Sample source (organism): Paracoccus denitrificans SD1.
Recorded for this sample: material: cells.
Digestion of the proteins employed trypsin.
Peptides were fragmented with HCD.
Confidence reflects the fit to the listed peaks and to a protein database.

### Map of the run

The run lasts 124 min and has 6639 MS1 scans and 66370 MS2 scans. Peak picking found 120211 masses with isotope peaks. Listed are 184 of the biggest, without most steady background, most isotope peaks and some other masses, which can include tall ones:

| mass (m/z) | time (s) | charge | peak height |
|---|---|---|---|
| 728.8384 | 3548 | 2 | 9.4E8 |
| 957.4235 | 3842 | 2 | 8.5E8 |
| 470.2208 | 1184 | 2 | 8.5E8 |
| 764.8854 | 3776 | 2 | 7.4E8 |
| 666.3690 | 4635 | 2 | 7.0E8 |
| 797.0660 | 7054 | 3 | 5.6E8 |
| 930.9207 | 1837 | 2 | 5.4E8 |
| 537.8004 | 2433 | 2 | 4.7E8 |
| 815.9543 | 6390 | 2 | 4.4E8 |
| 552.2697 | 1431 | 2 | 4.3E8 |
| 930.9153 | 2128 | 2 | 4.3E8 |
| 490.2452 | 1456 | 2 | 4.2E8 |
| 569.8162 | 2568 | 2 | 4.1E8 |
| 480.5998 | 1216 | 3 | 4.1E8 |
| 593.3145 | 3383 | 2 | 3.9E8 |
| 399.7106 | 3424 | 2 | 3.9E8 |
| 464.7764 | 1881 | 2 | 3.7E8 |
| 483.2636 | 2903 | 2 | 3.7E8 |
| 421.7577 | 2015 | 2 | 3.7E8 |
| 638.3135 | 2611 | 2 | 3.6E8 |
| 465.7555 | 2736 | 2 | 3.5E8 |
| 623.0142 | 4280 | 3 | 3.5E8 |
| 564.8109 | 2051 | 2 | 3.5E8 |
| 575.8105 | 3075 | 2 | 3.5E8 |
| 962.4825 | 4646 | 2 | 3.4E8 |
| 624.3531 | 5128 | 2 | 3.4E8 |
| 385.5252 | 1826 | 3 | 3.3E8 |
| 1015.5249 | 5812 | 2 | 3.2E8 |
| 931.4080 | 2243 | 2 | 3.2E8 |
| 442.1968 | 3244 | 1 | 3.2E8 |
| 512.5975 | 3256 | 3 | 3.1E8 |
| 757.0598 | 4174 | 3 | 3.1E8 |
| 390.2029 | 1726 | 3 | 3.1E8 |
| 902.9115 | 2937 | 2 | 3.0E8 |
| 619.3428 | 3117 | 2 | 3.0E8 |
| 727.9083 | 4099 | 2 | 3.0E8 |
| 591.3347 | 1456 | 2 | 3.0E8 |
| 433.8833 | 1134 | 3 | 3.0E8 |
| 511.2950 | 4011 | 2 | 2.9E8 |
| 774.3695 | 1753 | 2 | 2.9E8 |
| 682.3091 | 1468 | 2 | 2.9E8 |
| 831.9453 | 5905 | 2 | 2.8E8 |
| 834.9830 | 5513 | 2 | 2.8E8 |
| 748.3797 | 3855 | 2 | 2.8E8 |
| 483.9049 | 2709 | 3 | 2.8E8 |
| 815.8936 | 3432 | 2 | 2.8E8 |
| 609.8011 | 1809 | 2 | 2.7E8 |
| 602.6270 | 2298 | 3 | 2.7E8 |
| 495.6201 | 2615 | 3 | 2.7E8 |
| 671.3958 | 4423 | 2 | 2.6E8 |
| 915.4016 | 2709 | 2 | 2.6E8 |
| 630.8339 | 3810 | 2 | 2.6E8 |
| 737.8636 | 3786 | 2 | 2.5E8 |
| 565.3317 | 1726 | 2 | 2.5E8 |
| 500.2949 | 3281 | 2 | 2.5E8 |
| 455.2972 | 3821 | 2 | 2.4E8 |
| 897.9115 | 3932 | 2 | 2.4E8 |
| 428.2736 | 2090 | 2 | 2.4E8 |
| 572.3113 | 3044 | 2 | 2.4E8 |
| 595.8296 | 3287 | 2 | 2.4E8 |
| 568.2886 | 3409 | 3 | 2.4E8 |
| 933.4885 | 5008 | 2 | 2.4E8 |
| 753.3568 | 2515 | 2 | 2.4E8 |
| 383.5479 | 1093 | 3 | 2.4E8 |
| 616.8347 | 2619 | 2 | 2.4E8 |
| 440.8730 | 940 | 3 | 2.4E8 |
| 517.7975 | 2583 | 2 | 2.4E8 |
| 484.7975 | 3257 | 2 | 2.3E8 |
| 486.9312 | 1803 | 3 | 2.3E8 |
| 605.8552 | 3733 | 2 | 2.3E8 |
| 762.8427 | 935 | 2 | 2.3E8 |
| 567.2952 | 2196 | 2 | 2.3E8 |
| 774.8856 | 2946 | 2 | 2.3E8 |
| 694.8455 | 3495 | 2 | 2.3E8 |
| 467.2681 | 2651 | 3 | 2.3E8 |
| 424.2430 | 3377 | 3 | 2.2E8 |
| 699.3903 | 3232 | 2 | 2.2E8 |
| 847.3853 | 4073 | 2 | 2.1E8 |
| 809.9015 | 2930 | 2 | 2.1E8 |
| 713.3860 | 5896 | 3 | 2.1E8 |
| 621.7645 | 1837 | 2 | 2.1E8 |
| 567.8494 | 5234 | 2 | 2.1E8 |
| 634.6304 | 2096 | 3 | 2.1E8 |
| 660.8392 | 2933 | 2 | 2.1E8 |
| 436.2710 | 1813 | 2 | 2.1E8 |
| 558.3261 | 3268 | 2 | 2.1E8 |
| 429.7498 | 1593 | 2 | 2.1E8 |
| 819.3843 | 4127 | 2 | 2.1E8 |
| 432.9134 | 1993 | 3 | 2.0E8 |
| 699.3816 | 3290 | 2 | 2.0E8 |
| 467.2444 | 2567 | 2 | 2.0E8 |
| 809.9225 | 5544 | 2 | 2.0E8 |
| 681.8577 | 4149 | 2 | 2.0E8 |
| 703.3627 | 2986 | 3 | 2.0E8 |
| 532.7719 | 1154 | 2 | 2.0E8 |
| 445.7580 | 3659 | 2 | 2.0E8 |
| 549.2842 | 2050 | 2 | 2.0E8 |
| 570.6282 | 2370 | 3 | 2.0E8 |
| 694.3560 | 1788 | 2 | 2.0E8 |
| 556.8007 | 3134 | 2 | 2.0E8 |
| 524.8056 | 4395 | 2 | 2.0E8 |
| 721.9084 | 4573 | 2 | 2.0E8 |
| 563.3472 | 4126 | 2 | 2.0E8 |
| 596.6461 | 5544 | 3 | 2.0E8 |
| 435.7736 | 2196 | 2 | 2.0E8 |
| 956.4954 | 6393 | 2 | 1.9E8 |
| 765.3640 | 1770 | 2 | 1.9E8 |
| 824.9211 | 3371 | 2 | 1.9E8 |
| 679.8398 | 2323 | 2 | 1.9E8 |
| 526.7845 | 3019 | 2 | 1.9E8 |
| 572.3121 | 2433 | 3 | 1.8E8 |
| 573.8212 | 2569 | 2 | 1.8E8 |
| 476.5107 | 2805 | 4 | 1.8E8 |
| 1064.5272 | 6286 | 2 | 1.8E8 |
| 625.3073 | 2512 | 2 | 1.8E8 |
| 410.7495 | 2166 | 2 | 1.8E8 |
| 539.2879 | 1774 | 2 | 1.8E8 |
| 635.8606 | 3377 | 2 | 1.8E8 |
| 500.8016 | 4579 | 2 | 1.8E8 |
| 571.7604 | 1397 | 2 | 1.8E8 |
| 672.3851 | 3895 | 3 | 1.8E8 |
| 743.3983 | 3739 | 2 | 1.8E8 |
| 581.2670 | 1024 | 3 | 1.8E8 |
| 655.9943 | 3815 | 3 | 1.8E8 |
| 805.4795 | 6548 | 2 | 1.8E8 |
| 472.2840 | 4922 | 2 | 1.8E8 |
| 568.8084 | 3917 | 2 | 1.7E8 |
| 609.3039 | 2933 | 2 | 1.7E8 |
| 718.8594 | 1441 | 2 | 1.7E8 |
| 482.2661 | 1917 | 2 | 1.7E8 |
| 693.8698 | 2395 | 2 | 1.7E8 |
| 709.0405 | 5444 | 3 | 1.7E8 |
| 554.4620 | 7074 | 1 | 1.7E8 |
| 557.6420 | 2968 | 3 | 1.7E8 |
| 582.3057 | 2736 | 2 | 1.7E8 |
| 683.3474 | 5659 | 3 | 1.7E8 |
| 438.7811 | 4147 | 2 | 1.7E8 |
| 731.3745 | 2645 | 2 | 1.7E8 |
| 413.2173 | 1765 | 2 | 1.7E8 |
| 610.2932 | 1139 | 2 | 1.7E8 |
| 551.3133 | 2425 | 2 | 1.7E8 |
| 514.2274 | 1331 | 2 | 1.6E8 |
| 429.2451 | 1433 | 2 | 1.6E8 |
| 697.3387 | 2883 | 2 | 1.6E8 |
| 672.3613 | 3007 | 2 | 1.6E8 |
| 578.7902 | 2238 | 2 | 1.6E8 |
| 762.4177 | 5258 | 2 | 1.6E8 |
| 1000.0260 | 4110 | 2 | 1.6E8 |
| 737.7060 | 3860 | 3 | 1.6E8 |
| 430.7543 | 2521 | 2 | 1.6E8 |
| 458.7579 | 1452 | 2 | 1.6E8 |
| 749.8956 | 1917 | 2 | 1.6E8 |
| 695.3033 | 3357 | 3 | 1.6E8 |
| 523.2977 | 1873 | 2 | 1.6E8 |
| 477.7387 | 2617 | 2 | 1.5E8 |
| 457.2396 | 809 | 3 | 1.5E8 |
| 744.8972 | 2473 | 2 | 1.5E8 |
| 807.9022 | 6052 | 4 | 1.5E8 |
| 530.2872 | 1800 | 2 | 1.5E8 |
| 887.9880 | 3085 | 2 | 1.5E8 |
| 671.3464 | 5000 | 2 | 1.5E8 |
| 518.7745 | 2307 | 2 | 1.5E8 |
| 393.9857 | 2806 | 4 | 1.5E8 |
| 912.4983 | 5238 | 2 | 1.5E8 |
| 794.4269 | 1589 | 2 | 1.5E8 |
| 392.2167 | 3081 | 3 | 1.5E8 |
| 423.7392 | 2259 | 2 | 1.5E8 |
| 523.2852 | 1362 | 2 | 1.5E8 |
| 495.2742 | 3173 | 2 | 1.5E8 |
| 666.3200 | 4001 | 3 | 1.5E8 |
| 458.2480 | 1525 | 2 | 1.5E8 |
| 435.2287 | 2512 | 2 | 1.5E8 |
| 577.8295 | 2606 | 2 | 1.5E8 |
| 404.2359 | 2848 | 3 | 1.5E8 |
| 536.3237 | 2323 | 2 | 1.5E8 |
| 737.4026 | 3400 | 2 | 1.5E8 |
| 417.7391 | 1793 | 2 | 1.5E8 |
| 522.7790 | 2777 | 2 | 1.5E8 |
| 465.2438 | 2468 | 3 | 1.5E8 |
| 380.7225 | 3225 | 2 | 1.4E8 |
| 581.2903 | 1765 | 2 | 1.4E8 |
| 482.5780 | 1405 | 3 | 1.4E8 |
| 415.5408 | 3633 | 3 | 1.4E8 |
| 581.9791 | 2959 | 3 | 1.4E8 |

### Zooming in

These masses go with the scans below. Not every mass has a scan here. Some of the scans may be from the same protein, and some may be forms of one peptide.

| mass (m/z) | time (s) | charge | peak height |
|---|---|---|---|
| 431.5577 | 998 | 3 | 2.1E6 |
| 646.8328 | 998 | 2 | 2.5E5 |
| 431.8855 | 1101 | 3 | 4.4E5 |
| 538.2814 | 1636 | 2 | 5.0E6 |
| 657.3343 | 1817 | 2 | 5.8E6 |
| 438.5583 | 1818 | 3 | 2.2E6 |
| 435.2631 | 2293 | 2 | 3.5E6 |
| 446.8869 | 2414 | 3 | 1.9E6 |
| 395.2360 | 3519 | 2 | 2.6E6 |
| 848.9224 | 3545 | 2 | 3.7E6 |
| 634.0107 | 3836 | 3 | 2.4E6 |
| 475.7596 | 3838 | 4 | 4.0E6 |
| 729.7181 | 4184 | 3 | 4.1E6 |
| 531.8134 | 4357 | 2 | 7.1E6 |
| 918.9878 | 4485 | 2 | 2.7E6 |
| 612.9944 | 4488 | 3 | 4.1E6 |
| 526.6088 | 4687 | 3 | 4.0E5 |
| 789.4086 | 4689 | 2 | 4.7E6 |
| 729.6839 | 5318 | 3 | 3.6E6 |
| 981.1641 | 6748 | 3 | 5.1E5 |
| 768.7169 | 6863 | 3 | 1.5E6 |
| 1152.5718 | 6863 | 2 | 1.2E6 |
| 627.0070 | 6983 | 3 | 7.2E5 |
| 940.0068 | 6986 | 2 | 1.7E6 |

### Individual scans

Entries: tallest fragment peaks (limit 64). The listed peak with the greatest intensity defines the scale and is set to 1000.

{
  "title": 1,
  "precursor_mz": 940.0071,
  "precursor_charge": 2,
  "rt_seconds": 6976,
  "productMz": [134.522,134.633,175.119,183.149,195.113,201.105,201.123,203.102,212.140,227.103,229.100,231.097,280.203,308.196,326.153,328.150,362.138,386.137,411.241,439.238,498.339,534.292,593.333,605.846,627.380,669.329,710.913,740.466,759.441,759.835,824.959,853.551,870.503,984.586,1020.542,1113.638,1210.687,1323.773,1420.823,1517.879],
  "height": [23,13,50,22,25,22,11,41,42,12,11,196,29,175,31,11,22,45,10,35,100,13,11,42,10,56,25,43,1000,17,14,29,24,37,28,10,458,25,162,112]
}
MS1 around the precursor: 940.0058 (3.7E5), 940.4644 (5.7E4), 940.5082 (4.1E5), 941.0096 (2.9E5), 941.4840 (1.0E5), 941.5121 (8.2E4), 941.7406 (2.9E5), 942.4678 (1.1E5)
Putative IDs: {"TEMPPLPEMILEPLLR": "99%"}
Fragment ions: y13^2 at 759.441, y10 at 1210.687, b2 at 231.097, internal PPL at 308.196, y12 at 1420.823, y13 at 1517.879, y4 at 498.339, b6 at 669.329, y1 at 175.119, y6 at 740.466, y10^2 at 605.846, a2 at 203.102, y8 at 984.586, internal MPPL at 439.238, internal MPP at 326.153, y7 at 853.551, y11 at 1323.773, internal PP at 195.113, y12^2 at 710.913, internal MP-28 at 201.105, b3 at 362.138, y14^2 at 824.959, internal PPLPE at 534.292, internal PE at 227.103, internal MP at 229.100, y5 at 627.380, y9 at 1113.638

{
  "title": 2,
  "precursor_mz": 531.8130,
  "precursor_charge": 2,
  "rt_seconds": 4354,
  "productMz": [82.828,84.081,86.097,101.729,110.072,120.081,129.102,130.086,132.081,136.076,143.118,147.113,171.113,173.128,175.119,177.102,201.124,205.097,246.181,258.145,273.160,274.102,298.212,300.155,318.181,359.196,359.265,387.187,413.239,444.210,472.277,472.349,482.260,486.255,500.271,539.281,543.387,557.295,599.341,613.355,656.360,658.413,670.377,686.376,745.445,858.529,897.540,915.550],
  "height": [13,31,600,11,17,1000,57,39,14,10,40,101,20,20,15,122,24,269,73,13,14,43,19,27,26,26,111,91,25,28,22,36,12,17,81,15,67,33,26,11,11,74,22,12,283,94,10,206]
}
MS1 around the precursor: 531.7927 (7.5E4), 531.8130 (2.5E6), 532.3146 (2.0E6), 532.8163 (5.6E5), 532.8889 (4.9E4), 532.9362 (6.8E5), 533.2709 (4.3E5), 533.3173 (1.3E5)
Putative IDs: {"FGLSDAILVK": "99%"}
Fragment ions: F immonium at 120.081, L/I immonium at 86.097, y7 at 745.445, b2 at 205.097, y9 at 915.550, a2 at 177.102, y3 at 359.265, y1 at 147.113, y8 at 858.529, internal LSDA at 387.187, y6 at 658.413, y2 at 246.181, y5 at 543.387, y1-18 at 129.102, internal SDA at 274.102, internal GL-28 at 143.118, y1-17 at 130.086, y4 at 472.349, K-17 immonium at 84.081, internal DAI at 300.155, b3 at 318.181, internal DAIL at 413.239, internal LS at 201.124, internal GL at 171.113, internal LS-28 at 173.128, internal AIL at 298.212, internal GLS at 258.145, y9-18 at 897.540

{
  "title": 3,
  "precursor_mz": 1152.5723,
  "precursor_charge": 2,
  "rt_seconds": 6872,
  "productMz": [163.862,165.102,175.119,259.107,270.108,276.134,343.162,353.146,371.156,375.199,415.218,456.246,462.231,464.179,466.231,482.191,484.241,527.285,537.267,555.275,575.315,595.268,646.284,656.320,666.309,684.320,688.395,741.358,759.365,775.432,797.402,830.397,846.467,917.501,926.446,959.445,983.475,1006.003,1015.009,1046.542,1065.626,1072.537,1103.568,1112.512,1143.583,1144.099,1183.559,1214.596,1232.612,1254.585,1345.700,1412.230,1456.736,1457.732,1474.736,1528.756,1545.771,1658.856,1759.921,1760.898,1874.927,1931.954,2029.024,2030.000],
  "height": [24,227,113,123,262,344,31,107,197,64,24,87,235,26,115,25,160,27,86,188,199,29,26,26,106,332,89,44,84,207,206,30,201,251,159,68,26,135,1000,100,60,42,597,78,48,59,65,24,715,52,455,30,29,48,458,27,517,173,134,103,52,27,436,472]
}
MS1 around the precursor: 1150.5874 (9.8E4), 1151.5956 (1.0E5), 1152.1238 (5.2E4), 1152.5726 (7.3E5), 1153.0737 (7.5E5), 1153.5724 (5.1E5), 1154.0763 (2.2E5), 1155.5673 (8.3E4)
Putative IDs: {"FQPGDTLAEIEGEAASILSAER": "99%"}
Fragment ions: y20^2 at 1015.009, y12 at 1232.612, y11 at 1103.568, y15 at 1545.771, y14 at 1474.736, y13 at 1345.700, y20 at 2029.024, b2 at 276.134, internal PGD at 270.108, y9 at 917.501, y4 at 462.231, y7 at 775.432, y8 at 846.467, y5 at 575.315, internal PGDT at 371.156, internal PGDTLA at 555.275, y16 at 1658.856, internal PGDTL at 484.241, y20-18^2 at 1006.003, y17 at 1759.921, b2-17 at 259.107, y1 at 175.119, y10 at 1046.542, y6 at 688.395, b7 at 759.365, b9 at 959.445, b11-18 at 1183.559, y3 at 375.199, y18 at 1874.927, y14-18 M+1 at 1457.732, b7-18 at 741.358, b10 at 1072.537, b8 at 830.397, y14-18 at 1456.736, y15-17 at 1528.756, y19 at 1931.954, b6 at 646.284, y12-18 at 1214.596, internal TLAE at 415.218

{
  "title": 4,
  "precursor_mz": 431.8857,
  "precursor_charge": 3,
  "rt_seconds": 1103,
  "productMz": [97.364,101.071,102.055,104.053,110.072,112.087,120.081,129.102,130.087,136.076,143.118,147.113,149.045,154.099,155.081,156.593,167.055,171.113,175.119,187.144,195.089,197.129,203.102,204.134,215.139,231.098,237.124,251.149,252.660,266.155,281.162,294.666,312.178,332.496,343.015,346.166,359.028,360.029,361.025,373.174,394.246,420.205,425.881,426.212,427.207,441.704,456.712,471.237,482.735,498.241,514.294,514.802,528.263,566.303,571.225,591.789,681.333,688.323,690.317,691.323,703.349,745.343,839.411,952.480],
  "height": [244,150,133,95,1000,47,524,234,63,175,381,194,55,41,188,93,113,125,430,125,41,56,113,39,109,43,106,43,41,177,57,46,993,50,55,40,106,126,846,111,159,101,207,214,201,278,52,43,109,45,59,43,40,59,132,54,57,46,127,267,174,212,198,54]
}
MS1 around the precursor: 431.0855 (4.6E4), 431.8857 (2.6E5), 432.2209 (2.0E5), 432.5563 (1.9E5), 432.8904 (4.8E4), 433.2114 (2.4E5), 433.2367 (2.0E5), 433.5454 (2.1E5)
Putative IDs: {"QAVLHGGGFN(deam)HR": "99%"}
Fragment ions: H immonium at 110.072, y2 at 312.178, F immonium at 120.081, y1 at 175.119, internal AV-28 at 143.118, y8^2 at 441.704, precursor-17^3 at 426.212, y7 at 745.343, precursor-18^3 at 425.881, y3 at 427.207, b5-18^2 at 266.155, b8-17 at 703.349, b4-18 at 394.246, a1 at 101.071, internal AV at 171.113, y7^2 at 373.174, b10-18^2 at 482.735, y2^2 at 156.593, b3-18 at 281.162, R-17 immonium at 112.087, b6-18^2 at 294.666, y6 at 688.323, y9^2 at 498.241, internal LH at 251.149, internal HG at 195.089

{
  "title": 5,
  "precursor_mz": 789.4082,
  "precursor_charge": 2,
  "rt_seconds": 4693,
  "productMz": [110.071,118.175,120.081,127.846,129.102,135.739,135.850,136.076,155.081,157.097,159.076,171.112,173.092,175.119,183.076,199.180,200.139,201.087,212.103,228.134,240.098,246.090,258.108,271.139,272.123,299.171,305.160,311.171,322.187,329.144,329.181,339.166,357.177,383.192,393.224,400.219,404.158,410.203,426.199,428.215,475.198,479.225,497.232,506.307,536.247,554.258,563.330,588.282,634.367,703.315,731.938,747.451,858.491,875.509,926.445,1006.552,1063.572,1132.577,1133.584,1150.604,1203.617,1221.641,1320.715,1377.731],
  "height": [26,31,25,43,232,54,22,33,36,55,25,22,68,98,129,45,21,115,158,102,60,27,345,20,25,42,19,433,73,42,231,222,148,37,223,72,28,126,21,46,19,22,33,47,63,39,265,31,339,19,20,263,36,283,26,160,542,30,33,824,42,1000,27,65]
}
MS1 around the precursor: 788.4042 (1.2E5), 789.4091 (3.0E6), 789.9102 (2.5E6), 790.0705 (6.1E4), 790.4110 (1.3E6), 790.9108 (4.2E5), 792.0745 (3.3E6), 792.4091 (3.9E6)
Putative IDs: {"EAGVASGMQLAGIAFR": "99%"}
Fragment ions: y12 at 1221.641, y11 at 1150.604, y10 at 1063.572, b3 at 258.108, y6 at 634.367, y8 at 875.509, y5 at 563.330, y7 at 747.451, internal GV-28 at 129.102, a4 at 329.181, y3 at 393.224, b4-18 at 339.166, y9 at 1006.552, b4 at 357.177, b2-18 at 183.076, b5-18 at 410.203, b2 at 201.087, internal AGV at 228.134, y1 at 175.119, y2 at 322.187, a5 at 400.219, a2 at 173.092, y14 at 1377.731, b3-18 at 240.098, internal GV at 157.097, y4 at 506.307, b5 at 428.215, internal AGVA at 299.171, b7-18 at 554.258, y8-17 at 858.491, b6-18 at 497.232, y11-17 at 1133.584, internal SGMQ at 404.158, y13 at 1320.715, b10-18 at 926.445, internal AS at 159.076, F immonium at 120.081, internal VA at 171.112, y2-17 at 305.160

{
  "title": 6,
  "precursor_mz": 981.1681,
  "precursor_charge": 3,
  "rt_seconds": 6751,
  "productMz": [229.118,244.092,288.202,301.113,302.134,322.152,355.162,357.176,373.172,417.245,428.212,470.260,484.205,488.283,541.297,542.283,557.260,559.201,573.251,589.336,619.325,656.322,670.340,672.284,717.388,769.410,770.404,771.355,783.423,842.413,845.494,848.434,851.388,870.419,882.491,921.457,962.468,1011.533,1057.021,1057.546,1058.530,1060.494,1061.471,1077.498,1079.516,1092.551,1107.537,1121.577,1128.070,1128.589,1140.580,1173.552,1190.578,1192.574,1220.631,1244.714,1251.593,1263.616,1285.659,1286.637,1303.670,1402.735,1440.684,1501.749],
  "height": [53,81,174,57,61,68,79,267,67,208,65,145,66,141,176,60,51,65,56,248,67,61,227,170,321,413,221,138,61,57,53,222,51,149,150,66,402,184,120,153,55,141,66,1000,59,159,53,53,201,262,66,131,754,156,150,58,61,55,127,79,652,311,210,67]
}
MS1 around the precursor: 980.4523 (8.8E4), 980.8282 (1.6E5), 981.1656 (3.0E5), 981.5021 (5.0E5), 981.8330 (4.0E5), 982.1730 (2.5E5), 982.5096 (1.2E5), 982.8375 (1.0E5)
Putative IDs: {"LDQLAEVLEEGGADVVLLDNMQTAELR": "99%"}
Fragment ions: y9 at 1077.498, y10 at 1190.578, y11 at 1303.670, b7 at 769.410, y8 at 962.468, y6 at 717.388, y12 at 1402.735, b3 at 357.176, y5 at 589.336, b6 at 670.340, y7 at 848.434, b14 at 1440.684, y3 at 417.245, y21-17^2 at 1128.070, b9 at 1011.533, b5 at 541.297, y2 at 288.202, b8 at 882.491, b4 at 470.260, y4 at 488.283, y10-17 at 1173.552, y11-18 at 1285.659, internal DQ at 244.092, y11-17 at 1286.637, b10 at 1140.580, internal DQLA at 428.212, internal TAE at 302.134, internal GGAD at 301.113, b2 at 229.118

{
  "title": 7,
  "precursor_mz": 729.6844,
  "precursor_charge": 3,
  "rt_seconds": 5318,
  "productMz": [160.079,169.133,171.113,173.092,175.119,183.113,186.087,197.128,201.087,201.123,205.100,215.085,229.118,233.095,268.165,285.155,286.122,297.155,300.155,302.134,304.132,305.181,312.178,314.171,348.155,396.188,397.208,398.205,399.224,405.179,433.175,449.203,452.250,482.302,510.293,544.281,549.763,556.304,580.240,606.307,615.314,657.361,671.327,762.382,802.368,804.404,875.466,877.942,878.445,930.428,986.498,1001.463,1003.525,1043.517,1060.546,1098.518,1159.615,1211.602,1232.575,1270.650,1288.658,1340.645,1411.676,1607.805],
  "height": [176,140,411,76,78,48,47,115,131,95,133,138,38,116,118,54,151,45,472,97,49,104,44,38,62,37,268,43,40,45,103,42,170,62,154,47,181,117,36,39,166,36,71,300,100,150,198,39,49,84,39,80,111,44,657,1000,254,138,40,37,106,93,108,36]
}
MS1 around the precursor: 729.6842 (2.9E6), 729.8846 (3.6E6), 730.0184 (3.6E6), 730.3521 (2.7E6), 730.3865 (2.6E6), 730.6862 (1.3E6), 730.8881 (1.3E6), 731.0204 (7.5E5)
Putative IDs: {"MTAEFPVAELPAQMDMLHR": "99%"}
Fragment ions: y9 at 1098.518, internal PVAE at 397.208, y9^2 at 549.763, internal PVAEL at 510.293, b3-18 at 286.122, y14^2 at 804.404, y10 at 1211.602, b2-18 at 215.085, a2 at 205.100, internal PVA at 268.165, y4 at 556.304, b2 at 233.095, y12 at 1411.676, b4 at 433.175, y6 at 802.368, internal TAE at 302.134, y11 at 1340.645, y7 at 930.428, y8 at 1001.463, y1 at 175.119, y5 at 671.327, internal AEF at 348.155, b3 at 304.132, y15^2 M+1 at 878.445, a4 at 405.179, internal PAQ at 297.155, y2 at 312.178, internal TAEF at 449.203, y10^2 at 606.307, y15^2 at 877.942, internal AEL at 314.171, y14 at 1607.805, b5 at 580.240
Probable co-eluting peptide: GIEVGQIFYFGTK (2+), giving b2 at 171.113, b3 at 300.155, y3 at 305.181, b4 at 399.224, y4 at 452.250, y5 at 615.314, y6 at 762.382, y7 at 875.466, y8 at 1003.525, y9 at 1060.546, y10 at 1159.615, y11 at 1288.658

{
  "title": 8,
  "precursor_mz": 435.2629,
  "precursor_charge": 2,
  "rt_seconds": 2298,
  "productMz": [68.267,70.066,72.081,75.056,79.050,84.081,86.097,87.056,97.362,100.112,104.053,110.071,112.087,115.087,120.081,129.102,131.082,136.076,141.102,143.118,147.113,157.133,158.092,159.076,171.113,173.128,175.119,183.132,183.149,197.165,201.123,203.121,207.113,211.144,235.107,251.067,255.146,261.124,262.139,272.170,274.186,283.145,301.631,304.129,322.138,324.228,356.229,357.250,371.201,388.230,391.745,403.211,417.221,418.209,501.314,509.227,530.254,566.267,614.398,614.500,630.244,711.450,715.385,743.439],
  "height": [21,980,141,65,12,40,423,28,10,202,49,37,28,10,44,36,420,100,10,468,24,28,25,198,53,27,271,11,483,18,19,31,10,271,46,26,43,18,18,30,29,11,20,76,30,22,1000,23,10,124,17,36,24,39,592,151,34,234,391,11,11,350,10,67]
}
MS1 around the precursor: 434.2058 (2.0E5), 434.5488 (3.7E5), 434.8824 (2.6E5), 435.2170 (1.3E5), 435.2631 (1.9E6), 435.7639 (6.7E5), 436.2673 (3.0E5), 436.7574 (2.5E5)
Putative IDs: {"SAPLLNVR": "99%"}
Fragment ions: y6^2 at 356.229, P immonium at 70.066, y4 at 501.314, internal PL-28 at 183.149, L/I immonium at 86.097, a2 at 131.082, y5 at 614.398, y6 at 711.450, internal PL at 211.144, y1 at 175.119, b2 at 159.076, V immonium at 72.081, y3 at 388.230, y2 at 274.186, N immonium at 87.056, R-17 immonium at 112.087, y1-17 at 158.092, internal PLL at 324.228, y7^2 at 391.745, y3-17 at 371.201

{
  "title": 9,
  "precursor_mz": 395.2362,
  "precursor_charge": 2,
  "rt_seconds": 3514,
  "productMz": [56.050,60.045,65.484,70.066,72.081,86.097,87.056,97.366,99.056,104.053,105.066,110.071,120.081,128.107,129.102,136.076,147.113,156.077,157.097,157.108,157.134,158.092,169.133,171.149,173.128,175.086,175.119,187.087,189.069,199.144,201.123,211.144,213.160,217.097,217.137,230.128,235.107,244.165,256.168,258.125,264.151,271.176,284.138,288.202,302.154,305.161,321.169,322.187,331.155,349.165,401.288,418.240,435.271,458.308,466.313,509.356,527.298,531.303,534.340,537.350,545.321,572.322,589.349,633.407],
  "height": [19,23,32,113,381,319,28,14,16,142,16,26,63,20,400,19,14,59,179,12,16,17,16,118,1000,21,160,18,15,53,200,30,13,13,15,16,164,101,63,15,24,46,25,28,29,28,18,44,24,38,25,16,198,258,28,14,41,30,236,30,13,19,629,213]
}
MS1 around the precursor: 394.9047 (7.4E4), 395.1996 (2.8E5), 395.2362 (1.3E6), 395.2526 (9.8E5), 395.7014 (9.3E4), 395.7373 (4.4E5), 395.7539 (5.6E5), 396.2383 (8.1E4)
Putative IDs: {"SIMGILR": "98%"}
Fragment ions: a2 at 173.128, y5 at 589.349, L/I immonium at 86.097, y4 at 458.308, b2 at 201.123, y1 at 175.119, M immonium at 104.053, y2-17 at 271.176, internal IMG at 302.154, y2 at 288.202, y3 at 401.288, a1 at 60.045, y5-17 at 572.322, y1-17 at 158.092, internal MG at 189.069, y1-18 at 157.108
Probable co-eluting peptide: GVVVLFR (2+), giving b2 at 157.097, b3 at 256.168, y2 at 322.187, y3 at 435.271, y4 at 534.340, y5 at 633.407

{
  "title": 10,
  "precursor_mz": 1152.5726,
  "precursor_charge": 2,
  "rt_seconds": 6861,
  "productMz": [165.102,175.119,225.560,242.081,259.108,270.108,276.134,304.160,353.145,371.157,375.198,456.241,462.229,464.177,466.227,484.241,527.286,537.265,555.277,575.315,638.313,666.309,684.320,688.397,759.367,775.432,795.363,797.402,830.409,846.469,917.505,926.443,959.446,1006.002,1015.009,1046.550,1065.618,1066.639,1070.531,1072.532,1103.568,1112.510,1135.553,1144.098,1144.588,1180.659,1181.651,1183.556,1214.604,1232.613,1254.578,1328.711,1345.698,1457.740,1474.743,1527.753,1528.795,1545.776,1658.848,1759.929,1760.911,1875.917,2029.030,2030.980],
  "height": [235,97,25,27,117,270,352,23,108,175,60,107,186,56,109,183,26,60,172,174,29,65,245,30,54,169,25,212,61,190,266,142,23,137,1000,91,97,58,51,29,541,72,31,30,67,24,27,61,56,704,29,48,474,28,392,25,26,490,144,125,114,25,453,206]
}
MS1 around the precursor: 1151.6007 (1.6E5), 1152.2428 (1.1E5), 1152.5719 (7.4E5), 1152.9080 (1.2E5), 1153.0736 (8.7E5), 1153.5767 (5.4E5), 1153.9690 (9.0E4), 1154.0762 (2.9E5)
Same precursor as scan 3 and at about the same time. The peaks in common include that scan's y11, y12, y13, y14, y15, y16, y20 and y20^2.
Putative IDs: {"FQPGDTLAEIEGEAASILSAER": "99%"}
Fragment ions: y20^2 at 1015.009, y12 at 1232.613, y11 at 1103.568, y15 at 1545.776, y13 at 1345.698, y20 at 2029.030, y14 at 1474.743, b2 at 276.134, internal PGD at 270.108, y9 at 917.505, y8 at 846.469, y4 at 462.229, internal PGDTL at 484.241, internal PGDT at 371.157, y5 at 575.315, internal PGDTLA at 555.277, y7 at 775.432, y16 at 1658.848, y20-18^2 at 1006.002, b2-17 at 259.108, y1 at 175.119, y10 at 1046.550, b11-18 at 1183.556, b8 at 830.409, y3 at 375.198, y12-18 at 1214.604, b7 at 759.367, y21-17^2 at 1070.531, y6 at 688.397, b10 at 1072.532, y15-18 at 1527.753, y2 at 304.160, b9 at 959.446

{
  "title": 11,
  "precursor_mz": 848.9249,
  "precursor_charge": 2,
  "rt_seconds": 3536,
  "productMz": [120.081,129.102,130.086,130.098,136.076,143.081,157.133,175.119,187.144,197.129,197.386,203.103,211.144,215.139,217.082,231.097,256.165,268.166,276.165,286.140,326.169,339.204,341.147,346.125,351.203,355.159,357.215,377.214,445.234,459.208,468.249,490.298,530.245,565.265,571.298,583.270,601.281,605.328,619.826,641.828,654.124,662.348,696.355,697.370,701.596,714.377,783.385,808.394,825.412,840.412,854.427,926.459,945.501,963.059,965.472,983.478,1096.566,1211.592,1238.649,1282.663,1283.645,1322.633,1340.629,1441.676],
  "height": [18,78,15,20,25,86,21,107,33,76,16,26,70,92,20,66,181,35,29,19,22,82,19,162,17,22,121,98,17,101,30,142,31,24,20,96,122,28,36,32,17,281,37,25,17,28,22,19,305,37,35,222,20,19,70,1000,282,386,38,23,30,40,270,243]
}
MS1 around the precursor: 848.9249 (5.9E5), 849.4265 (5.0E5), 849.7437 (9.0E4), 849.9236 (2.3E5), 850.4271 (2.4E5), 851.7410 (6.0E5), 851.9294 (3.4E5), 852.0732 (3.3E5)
Putative IDs: {"AALTEDLGTYGDITTR": "99%"}
Fragment ions: y9 at 983.478, y11 at 1211.592, y7 at 825.412, y10 at 1096.566, y6 at 662.348, y12 at 1340.629, y13 at 1441.676, y8 at 926.459, b3 at 256.165, internal TED at 346.125, y4 at 490.298, b6 at 601.281, b4 at 357.215, y1 at 175.119, internal LTED at 459.208, y3 at 377.214, b6-18 at 583.270, internal LT at 215.139, b2 at 143.081, b4-18 at 339.204, internal LT-18 at 197.129, y9-18 at 965.472, internal TE at 231.097, y12-18 at 1322.633, b7-18 at 696.355, precursor-17^2 at 840.412, b9-18 at 854.427, internal LT-28 at 187.144, b5-18 at 468.249, y2 at 276.165, y5 at 605.328, internal TT at 203.103, Y immonium at 136.076, y7-17 at 808.394, internal DLG at 286.140

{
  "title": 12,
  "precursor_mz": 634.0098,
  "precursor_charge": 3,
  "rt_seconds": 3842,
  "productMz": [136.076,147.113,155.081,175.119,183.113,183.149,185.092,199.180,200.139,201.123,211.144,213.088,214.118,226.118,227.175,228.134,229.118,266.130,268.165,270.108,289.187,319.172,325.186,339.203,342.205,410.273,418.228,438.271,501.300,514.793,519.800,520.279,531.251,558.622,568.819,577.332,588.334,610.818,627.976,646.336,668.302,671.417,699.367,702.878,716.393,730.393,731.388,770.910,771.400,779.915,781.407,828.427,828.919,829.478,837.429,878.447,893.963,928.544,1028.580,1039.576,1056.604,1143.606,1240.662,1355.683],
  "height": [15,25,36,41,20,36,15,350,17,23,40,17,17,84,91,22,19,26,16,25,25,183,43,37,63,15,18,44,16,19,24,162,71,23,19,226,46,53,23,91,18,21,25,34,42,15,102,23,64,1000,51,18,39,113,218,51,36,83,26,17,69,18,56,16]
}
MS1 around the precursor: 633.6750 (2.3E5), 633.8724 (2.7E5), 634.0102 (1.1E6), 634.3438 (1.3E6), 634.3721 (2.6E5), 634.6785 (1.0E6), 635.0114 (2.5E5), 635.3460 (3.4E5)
Putative IDs: {"LIDPGLAWRPLHPDGSR": "99%"}
Fragment ions: y14^2 at 779.915, a2 at 199.180, y15^2 at 837.429, y3 at 319.172, y14^3 at 520.279, y13^2 at 731.388, b2 at 227.175, y11^2 at 646.336, y5 at 531.251, y14-17^2 at 771.400, b3 at 342.205, y10^2 at 610.818, y8 at 878.447, y1 at 175.119, internal PL at 211.144, y15-17^2 at 828.919, internal PGLA at 339.203, internal PL-28 at 183.149, y16^2 at 893.963, internal PG at 155.081, y12^2 at 702.878, y5^2 at 266.130, internal DPG at 270.108, y15^3 at 558.622, y14-18^2 at 770.910, internal ID-28 at 201.123, internal ID at 229.118, y15-18^2 at 828.427, internal DP at 213.088, internal PGL at 268.165, internal DP-28 at 185.092

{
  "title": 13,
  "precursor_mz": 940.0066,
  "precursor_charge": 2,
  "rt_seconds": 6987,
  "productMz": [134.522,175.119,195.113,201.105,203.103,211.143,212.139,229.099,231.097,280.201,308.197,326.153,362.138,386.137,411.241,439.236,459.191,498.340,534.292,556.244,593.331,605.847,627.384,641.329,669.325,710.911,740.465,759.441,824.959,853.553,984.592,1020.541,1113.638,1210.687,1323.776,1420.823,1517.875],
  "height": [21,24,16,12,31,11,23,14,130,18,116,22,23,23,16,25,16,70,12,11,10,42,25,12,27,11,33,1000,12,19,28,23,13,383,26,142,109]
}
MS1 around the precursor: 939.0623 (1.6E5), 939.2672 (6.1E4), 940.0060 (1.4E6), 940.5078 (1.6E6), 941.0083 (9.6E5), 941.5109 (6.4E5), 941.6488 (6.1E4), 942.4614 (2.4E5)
The same precursor as scan 1 and at about the same time. The peaks in common include that scan's y10, y10^2, y11, y12, y12^2, y13, y13^2 and y14^2.
Putative IDs: {"TEMPPLPEMILEPLLR": "99%"}
Fragment ions: y13^2 at 759.441, y10 at 1210.687, y12 at 1420.823, b2 at 231.097, internal PPL at 308.197, y13 at 1517.875, y4 at 498.340, y10^2 at 605.847, y6 at 740.465, a2 at 203.103, y8 at 984.592, b6 at 669.325, y11 at 1323.776, internal MPPL at 439.236, y5 at 627.384, y1 at 175.119, b3 at 362.138, internal MPP at 326.153, y7 at 853.553, b4 at 459.191, internal PP at 195.113, internal MP at 229.099, y9 at 1113.638, internal PPLPE at 534.292, a6 at 641.329, internal MP-28 at 201.105, y14^2 at 824.959, y12^2 at 710.911, b5 at 556.244, internal PL at 211.143

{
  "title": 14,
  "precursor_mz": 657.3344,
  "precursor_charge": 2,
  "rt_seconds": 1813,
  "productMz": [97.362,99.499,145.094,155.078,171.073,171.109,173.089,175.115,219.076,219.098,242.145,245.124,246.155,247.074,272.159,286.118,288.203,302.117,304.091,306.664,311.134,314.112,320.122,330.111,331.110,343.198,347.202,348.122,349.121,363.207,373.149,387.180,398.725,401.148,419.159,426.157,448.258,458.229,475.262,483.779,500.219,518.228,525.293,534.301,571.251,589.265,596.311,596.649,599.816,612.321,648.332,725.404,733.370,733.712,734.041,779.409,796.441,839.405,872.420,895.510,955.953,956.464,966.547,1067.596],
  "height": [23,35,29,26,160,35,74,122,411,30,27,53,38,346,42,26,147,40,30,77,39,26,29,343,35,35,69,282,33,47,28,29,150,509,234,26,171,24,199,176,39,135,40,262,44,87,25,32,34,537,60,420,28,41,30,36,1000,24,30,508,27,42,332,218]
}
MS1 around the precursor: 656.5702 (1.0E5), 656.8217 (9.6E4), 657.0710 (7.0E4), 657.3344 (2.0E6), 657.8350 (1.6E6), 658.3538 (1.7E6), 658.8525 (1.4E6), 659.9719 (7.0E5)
Putative IDs: {"DMTAVALHQTAR": "99%"}
Fragment ions: y7 at 796.441, y5 at 612.321, b4-18 at 401.148, y8 at 895.510, y6 at 725.404, b2 at 247.074, b3-18 at 330.111, y9 at 966.547, b3 at 348.122, y10^2 at 534.301, b4 at 419.159, y10 at 1067.596, y4 at 475.262, y9^2 at 483.779, y8^2 at 448.258, y7^2 at 398.725, b5 at 518.228, b6 at 589.265, y3 at 347.202, precursor-18^2 at 648.332, y6^2 at 363.207, b6-18 at 571.251, internal TAV at 272.159, y10-18^2 at 525.293, b5-18 at 500.219, y2 at 246.155, y7-17 at 779.409, internal TAVA at 343.198, y11^2 at 599.816, b8 at 839.405

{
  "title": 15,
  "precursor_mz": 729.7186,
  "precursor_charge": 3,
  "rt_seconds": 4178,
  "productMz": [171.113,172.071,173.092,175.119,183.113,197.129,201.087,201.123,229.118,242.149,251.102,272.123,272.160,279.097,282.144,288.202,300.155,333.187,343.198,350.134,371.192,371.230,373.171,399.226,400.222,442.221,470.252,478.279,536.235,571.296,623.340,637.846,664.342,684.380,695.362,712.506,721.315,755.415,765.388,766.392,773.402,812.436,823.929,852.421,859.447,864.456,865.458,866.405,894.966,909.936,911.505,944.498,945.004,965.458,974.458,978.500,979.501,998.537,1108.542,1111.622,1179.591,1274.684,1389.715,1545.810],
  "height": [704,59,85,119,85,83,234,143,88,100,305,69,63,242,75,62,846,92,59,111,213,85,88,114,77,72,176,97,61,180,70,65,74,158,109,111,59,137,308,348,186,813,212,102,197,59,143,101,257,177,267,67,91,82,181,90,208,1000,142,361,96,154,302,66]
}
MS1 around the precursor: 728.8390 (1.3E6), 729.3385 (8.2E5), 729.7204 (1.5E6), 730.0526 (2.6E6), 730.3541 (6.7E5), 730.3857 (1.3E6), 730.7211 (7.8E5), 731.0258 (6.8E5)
Putative IDs: {"VAEVAATGVDYISVGALTHSAR": "99%"}
Fragment ions: y10 at 998.537, b3 at 300.155, y8 at 812.436, b2 at 171.113, y11 at 1111.622, y13 at 1389.715, y9 at 911.505, y18^2 at 894.966, internal AE at 201.087, internal AEVA at 371.192, y16^2 at 823.929, y17^2 at 859.447, y15^2 at 773.402, y5 at 571.296, y6 at 684.380, y12 at 1274.684, internal IS at 201.123, y7 at 755.415, y1 at 175.119, b4 at 399.226, y13^2 at 695.362, internal VAA at 242.149, y3 at 333.187, y19^2 M+1 at 945.004, internal EV at 229.118, internal TGVD at 373.171, a4 at 371.230, internal IS-18 at 183.113, internal AT at 173.092, b3-18 at 282.144, internal GVD at 272.123, y19^2 at 944.498, y15 at 1545.810, y12^2 at 637.846, a3 at 272.160, internal VAAT at 343.198
Probable co-eluting peptide: DYAENVTADFGVR (2+), giving b2 at 279.097, b3 at 350.134, y4 at 478.279, y6 at 664.342, y7 at 765.388, y8 at 864.456, y9 at 978.500

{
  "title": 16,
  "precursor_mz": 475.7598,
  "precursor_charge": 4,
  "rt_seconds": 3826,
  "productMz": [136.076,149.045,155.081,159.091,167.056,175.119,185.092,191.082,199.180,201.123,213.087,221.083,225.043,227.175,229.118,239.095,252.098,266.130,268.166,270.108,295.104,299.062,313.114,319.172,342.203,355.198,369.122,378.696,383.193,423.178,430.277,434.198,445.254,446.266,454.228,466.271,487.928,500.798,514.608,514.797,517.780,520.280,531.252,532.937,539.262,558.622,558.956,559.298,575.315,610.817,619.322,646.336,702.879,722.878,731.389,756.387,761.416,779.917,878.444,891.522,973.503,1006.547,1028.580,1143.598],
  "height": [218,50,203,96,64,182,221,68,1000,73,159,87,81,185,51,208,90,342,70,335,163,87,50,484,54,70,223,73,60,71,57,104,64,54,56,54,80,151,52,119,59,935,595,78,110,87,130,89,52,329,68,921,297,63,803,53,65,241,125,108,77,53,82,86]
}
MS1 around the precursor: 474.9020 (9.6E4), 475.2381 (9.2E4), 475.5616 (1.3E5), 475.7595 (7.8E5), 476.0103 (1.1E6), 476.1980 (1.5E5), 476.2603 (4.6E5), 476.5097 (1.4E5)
Same neutral mass as scan 12, at another charge and at about the same time. The peaks in common include that scan's y8, y10^2, y11^2, y12^2, y13^2, y14^2, y14^3 and y15^3.
Putative IDs: {"LIDPGLAWRPLHPDGSR": "99%"}
Fragment ions: a2 at 199.180, y14^3 at 520.280, y11^2 at 646.336, y13^2 at 731.389, y5 at 531.252, y3 at 319.172, y5^2 at 266.130, internal DPG at 270.108, y10^2 at 610.817, y12^2 at 702.879, y14^2 at 779.917, internal DP-28 at 185.092, internal PG at 155.081, b2 at 227.175, y1 at 175.119, internal DP at 213.087, y15^3 M+1 at 558.956, y8 at 878.444, y4 at 434.198, W immonium at 159.091, y15^3 at 558.622, y13^3 at 487.928, internal ID-28 at 201.123, internal PGL at 268.166, internal PLHP at 445.254, y13-17^2 at 722.878, internal IDPG at 383.193, y9^2 at 517.780, b3 at 342.203, internal ID at 229.118

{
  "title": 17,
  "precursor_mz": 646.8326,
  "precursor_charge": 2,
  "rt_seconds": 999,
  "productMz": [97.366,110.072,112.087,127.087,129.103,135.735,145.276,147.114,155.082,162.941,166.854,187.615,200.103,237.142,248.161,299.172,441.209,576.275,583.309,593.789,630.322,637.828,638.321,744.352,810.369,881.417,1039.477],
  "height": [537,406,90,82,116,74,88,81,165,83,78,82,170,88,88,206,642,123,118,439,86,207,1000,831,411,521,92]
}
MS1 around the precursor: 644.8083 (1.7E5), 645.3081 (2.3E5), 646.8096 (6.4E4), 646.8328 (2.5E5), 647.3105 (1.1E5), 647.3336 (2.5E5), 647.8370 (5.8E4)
Putative IDs: {"QAVLHGGGFNHR": "90%"}
Fragment ions: precursor-17^2 at 638.321, y7 at 744.352, y8^2 at 441.209, y8 at 881.417, H immonium at 110.072, precursor-18^2 at 637.828, b3 at 299.172, b2 at 200.103, R-17 immonium at 112.087, y5 at 630.322

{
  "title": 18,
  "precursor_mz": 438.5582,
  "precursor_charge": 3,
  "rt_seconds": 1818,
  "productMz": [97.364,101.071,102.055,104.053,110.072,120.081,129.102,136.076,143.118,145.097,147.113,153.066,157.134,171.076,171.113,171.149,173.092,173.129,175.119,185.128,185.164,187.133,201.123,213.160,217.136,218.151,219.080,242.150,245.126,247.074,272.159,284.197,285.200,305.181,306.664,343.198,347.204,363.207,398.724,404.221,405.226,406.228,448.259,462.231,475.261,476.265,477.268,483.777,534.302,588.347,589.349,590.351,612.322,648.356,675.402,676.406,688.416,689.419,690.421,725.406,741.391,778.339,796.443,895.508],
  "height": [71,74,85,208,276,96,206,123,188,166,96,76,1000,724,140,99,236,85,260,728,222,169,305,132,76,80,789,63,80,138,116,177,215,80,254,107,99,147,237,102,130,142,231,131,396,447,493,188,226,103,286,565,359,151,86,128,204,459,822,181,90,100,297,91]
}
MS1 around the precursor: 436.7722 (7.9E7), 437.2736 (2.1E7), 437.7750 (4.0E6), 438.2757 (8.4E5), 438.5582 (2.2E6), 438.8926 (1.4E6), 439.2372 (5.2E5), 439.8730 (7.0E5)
The same neutral mass as scan 14, in a different charge state and at about the same time. The peaks in common include scan 14's y6, y6^2, y7, y7^2, y8, y8^2, y9^2 and y10^2.
Putative IDs: {"DMTAVALHQTAR": "99%"}
Fragment ions: a2 at 219.080, y4 at 475.261, y5 at 612.322, y7 at 796.443, H immonium at 110.072, y1 at 175.119, y5^2 at 306.664, y7^2 at 398.724, y8^2 at 448.259, y10^2 at 534.302, M immonium at 104.053, y9^2 at 483.777, y6 at 725.406, internal VAL at 284.197, y6^2 at 363.207, b2 at 247.074, internal TAV at 272.159, internal TAVA at 343.198, y3 at 347.204, y8 at 895.508, Q immonium at 101.071, internal AVA at 242.150

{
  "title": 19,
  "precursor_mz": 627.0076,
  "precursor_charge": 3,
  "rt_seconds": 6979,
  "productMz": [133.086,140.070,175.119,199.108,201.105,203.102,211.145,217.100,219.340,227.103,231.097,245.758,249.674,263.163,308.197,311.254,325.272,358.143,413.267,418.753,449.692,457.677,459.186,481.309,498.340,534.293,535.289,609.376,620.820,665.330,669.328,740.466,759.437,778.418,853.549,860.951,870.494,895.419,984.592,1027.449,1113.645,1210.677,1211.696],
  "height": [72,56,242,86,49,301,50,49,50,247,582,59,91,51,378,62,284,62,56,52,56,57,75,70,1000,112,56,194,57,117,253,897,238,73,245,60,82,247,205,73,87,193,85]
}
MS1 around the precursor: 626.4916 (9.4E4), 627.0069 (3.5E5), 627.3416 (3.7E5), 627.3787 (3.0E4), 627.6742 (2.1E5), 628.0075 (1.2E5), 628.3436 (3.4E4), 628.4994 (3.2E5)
Same neutral mass as scan 1, in a different charge state and at about the same time. The peaks in common include scan 1's y1, y4, y6, y7, y8, y9, y10 and y13^2.
Putative IDs: {"TEMPPLPEMILEPLLR": "99%"}
Fragment ions: y4 at 498.340, y6 at 740.466, b2 at 231.097, internal PPL at 308.197, a2 at 203.102, b6 at 669.328, b8 at 895.419, internal PE at 227.103, y7 at 853.549, y1 at 175.119, y13^2 at 759.437, y8 at 984.592, y5-18 at 609.376, y10 at 1210.677, internal PPLPEM at 665.330, internal PPLPE at 534.293, y4^2 at 249.674, y9 at 1113.645, internal PE-28 at 199.108, b4 at 459.186, y4-17 at 481.309, internal EMP at 358.143, internal PL at 211.145

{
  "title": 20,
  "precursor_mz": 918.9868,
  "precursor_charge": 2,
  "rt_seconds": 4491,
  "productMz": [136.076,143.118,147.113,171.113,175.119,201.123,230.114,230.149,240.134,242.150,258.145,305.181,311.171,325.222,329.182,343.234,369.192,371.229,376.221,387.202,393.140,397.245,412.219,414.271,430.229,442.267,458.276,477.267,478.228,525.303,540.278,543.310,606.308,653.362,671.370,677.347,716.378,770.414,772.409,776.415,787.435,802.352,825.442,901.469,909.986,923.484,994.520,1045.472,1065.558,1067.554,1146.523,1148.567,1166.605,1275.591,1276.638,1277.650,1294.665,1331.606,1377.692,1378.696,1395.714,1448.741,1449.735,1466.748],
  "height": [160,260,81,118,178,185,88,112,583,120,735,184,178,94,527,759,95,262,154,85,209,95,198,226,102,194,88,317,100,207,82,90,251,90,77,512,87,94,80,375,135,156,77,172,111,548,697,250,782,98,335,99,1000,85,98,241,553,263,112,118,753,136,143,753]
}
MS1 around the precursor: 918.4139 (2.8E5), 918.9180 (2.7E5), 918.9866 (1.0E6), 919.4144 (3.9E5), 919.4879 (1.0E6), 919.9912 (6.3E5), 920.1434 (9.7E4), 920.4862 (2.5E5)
Putative IDs: {"LSGIATQTAAFVAETAGTK": "99%"}
Fragment ions: y12 at 1166.605, y11 at 1065.558, a4 at 343.234, y14 at 1395.714, y15 at 1466.748, b3 at 258.145, y10 at 994.520, b3-18 at 240.134, y13 at 1294.665, y9 at 923.484, internal SGIA at 329.182, y7 at 677.347, y8 at 776.415, y5 at 477.267, b4 at 371.229, internal GI-28 at 143.118, y6 at 606.308, a5 at 414.271, b6-18 at 525.303, b5 at 442.267, b2 at 201.123, y3 at 305.181, y4 at 376.221, y15-18 M+1 at 1449.735, y15-18 at 1448.741, internal GIA at 242.150, y14-17 at 1378.696, internal GI at 171.113, a3 at 230.149, y14-18 at 1377.692, precursor-18^2 at 909.986, b6 at 543.310, b7-18 at 653.362, internal TQ at 230.114, y1 at 147.113, b7 at 671.370, b9-18 at 825.442
Probable co-eluting peptide: YGGDLGQTGSVSFMFDR (2+), giving y1 at 175.119, b4 at 393.140, y6 at 802.352, y9 at 1045.472, y10 at 1146.523, y12 at 1331.606

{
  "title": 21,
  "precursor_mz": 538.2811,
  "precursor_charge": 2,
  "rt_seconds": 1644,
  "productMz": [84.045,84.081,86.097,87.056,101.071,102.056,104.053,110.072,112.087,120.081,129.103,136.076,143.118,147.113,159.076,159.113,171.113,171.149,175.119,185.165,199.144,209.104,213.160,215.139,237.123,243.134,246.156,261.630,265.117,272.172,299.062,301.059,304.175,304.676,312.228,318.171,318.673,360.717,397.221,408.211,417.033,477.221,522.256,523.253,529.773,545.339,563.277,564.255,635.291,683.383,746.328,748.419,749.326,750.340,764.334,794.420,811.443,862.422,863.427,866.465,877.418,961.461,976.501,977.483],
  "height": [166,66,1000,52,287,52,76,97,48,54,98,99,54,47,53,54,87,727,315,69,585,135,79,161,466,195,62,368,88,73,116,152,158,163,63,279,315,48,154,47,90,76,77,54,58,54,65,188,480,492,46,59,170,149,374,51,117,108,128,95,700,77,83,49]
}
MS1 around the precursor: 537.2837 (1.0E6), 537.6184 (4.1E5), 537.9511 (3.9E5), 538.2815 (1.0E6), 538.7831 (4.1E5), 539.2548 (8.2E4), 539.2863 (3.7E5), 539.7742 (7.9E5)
Putative IDs: {"VVLEASGNMR": "99%"}
Fragment ions: L/I immonium at 86.097, a2 at 171.149, y8 at 877.418, b2 at 199.144, y6 at 635.291, y7 at 764.334, y1 at 175.119, internal LE at 243.134, y5 at 564.255, E-18 immonium at 84.045, internal LE-28 at 215.139, internal VL at 213.160, M immonium at 104.053, y4 at 477.221, internal VL-28 at 185.165, b3 at 312.228, precursor-17^2 at 529.773, internal AS at 159.076, E immonium at 102.056, N immonium at 87.056, R-17 immonium at 112.087, y7-18 at 746.328

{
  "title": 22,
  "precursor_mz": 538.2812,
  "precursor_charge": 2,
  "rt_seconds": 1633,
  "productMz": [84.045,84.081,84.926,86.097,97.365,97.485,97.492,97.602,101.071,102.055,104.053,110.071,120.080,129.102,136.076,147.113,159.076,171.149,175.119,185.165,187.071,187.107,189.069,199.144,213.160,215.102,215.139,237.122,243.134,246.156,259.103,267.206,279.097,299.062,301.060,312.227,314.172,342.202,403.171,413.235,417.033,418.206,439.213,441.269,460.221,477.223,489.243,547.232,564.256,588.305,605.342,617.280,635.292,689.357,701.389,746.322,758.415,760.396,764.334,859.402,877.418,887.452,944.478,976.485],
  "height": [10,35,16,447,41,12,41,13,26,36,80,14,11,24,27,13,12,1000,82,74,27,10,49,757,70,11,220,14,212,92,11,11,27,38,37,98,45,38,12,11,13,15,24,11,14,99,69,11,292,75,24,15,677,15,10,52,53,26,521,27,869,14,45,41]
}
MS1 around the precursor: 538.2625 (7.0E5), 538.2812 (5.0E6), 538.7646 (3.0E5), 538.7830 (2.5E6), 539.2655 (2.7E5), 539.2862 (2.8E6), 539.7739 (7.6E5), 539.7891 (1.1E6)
Same precursor as scan 21 and at about the same time. Shared peaks include scan 21's b2, b3, y1, y4, y5, y6, y7 and y8.
Putative IDs: {"VVLEASGNMR": "99%"}
Fragment ions: a2 at 171.149, y8 at 877.418, b2 at 199.144, y6 at 635.292, y7 at 764.334, L/I immonium at 86.097, y5 at 564.256, internal LE-28 at 215.139, internal LE at 243.134, y4 at 477.223, b3 at 312.227, y1 at 175.119, M immonium at 104.053, internal VL-28 at 185.165, internal VL at 213.160, y7-18 at 746.322, internal LEA at 314.172, y9 at 976.485, internal VLE at 342.202, E immonium at 102.055, y8-18 at 859.402, y8^2 at 439.213, y6-18 at 617.280, y3-17 at 403.171, internal AS at 159.076, y5-17 at 547.232, b4 at 441.269, internal SGN at 259.103, E-18 immonium at 84.045
Probable co-eluting peptide: MGEGLVAGDAR (2+), giving b2 at 189.069, y2 at 246.156, y4 at 418.206, y5 at 489.243, y6 at 588.305, y7 at 701.389, y8 at 758.415, y9 at 887.452, y10 at 944.478

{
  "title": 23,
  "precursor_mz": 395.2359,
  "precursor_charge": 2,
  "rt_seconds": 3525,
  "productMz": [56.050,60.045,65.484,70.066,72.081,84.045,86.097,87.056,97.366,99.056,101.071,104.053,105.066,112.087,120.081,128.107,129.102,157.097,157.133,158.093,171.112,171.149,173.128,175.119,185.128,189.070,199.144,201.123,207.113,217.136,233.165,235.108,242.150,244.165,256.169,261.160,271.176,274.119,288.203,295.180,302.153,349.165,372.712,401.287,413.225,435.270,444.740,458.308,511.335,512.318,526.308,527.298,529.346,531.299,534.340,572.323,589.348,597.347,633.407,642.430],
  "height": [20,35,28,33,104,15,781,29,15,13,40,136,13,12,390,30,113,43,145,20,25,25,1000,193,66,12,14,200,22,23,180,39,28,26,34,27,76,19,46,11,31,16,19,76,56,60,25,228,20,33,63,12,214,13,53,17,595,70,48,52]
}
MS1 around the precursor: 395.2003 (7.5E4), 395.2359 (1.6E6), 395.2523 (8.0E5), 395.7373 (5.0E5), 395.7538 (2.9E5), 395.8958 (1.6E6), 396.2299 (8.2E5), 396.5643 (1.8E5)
The same precursor as scan 9 and at about the same time. Recurring here: that scan's b2, y1, y2, y3, y4 and y5.
Putative IDs: {"SIMGILR": "98%"}
Fragment ions: a2 at 173.128, L/I immonium at 86.097, y5 at 589.348, y4 at 458.308, b2 at 201.123, y1 at 175.119, M immonium at 104.053, y3 at 401.287, y2-17 at 271.176, b6-18 at 597.347, y2 at 288.203, a1 at 60.045, internal IMG at 302.153, internal GI at 171.112, y1-17 at 158.093, y5-17 at 572.323, R-17 immonium at 112.087, internal MG at 189.070, y5^2 at 295.180

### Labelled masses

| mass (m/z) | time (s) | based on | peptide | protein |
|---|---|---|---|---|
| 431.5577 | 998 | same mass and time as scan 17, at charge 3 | QAVLHGGGFNHR | Probable nicotinate-nucleotide pyrophosphorylase [carboxylating] (A1BAF0) |
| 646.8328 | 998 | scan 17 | QAVLHGGGFNHR | Probable nicotinate-nucleotide pyrophosphorylase [carboxylating] (A1BAF0) |
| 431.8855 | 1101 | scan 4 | QAVLHGGGFN(deam)HR | Probable nicotinate-nucleotide pyrophosphorylase [carboxylating] (A1BAF0) |
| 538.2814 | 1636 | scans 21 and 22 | VVLEASGNMR | Probable nicotinate-nucleotide pyrophosphorylase [carboxylating] (A1BAF0) |
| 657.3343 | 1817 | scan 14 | DMTAVALHQTAR | Amino acid/amide ABC transporter ATP-binding protein 2, HAAT family (A1B2R8) |
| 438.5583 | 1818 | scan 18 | DMTAVALHQTAR | Amino acid/amide ABC transporter ATP-binding protein 2, HAAT family (A1B2R8) |
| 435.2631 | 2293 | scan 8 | SAPLLNVR | Amino acid/amide ABC transporter ATP-binding protein 2, HAAT family (A1B2R8) |
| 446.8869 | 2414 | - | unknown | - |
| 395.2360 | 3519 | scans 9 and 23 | SIMGILR | Amino acid/amide ABC transporter ATP-binding protein 2, HAAT family (A1B2R8) |
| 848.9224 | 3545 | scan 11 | AALTEDLGTYGDITTR | Probable nicotinate-nucleotide pyrophosphorylase [carboxylating] (A1BAF0) |
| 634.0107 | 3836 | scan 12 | LIDPGLAWRPLHPDGSR | Probable nicotinate-nucleotide pyrophosphorylase [carboxylating] (A1BAF0) |
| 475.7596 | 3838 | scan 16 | LIDPGLAWRPLHPDGSR | Probable nicotinate-nucleotide pyrophosphorylase [carboxylating] (A1BAF0) |
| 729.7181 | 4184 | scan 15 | VAEVAATGVDYISVGALTHSAR | Probable nicotinate-nucleotide pyrophosphorylase [carboxylating] (A1BAF0) |
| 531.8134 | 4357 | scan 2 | FGLSDAILVK | Probable nicotinate-nucleotide pyrophosphorylase [carboxylating] (A1BAF0) |
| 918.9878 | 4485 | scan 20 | LSGIATQTAAFVAETAGTK | Probable nicotinate-nucleotide pyrophosphorylase [carboxylating] (A1BAF0) |
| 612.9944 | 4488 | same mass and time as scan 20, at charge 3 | LSGIATQTAAFVAETAGTK | Probable nicotinate-nucleotide pyrophosphorylase [carboxylating] (A1BAF0) |
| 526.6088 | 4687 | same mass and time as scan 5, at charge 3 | EAGVASGMQLAGIAFR | Probable nicotinate-nucleotide pyrophosphorylase [carboxylating] (A1BAF0) |
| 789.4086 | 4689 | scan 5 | EAGVASGMQLAGIAFR | Probable nicotinate-nucleotide pyrophosphorylase [carboxylating] (A1BAF0) |
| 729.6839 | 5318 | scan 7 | MTAEFPVAELPAQMDMLHR | Amino acid/amide ABC transporter ATP-binding protein 2, HAAT family (A1B2R8) |
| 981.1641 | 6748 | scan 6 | LDQLAEVLEEGGADVVLLDNMQTAELR | Probable nicotinate-nucleotide pyrophosphorylase [carboxylating] (A1BAF0) |
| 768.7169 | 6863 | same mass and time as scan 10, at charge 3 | FQPGDTLAEIEGEAASILSAER | Probable nicotinate-nucleotide pyrophosphorylase [carboxylating] (A1BAF0) |
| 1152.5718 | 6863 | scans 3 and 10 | FQPGDTLAEIEGEAASILSAER | Probable nicotinate-nucleotide pyrophosphorylase [carboxylating] (A1BAF0) |
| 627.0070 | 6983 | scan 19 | TEMPPLPEMILEPLLR | Probable nicotinate-nucleotide pyrophosphorylase [carboxylating] (A1BAF0) |
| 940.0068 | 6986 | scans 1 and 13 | TEMPPLPEMILEPLLR | Probable nicotinate-nucleotide pyrophosphorylase [carboxylating] (A1BAF0) |

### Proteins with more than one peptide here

- Scans 1, 2, 3, 4, 5, 6, 10, 11, 12, 13, 15, 16, 17, 19, 20, 21 and 22: 11 peptides of Probable nicotinate-nucleotide pyrophosphorylase [carboxylating] (Pden_4430, A1BAF0). These scans cover residues 2-33, 50-104, 113-131, 150-171, 205-231, 241-250 and 254-275 of its 283 residues.
- Scans 7, 8, 9, 14, 18 and 23: 4 peptides of Amino acid/amide ABC transporter ATP-binding protein 2, HAAT family (Pden_1715, A1B2R8). These scans cover residues 2-9, 50-56, 68-79 and 212-230 of its 234 residues.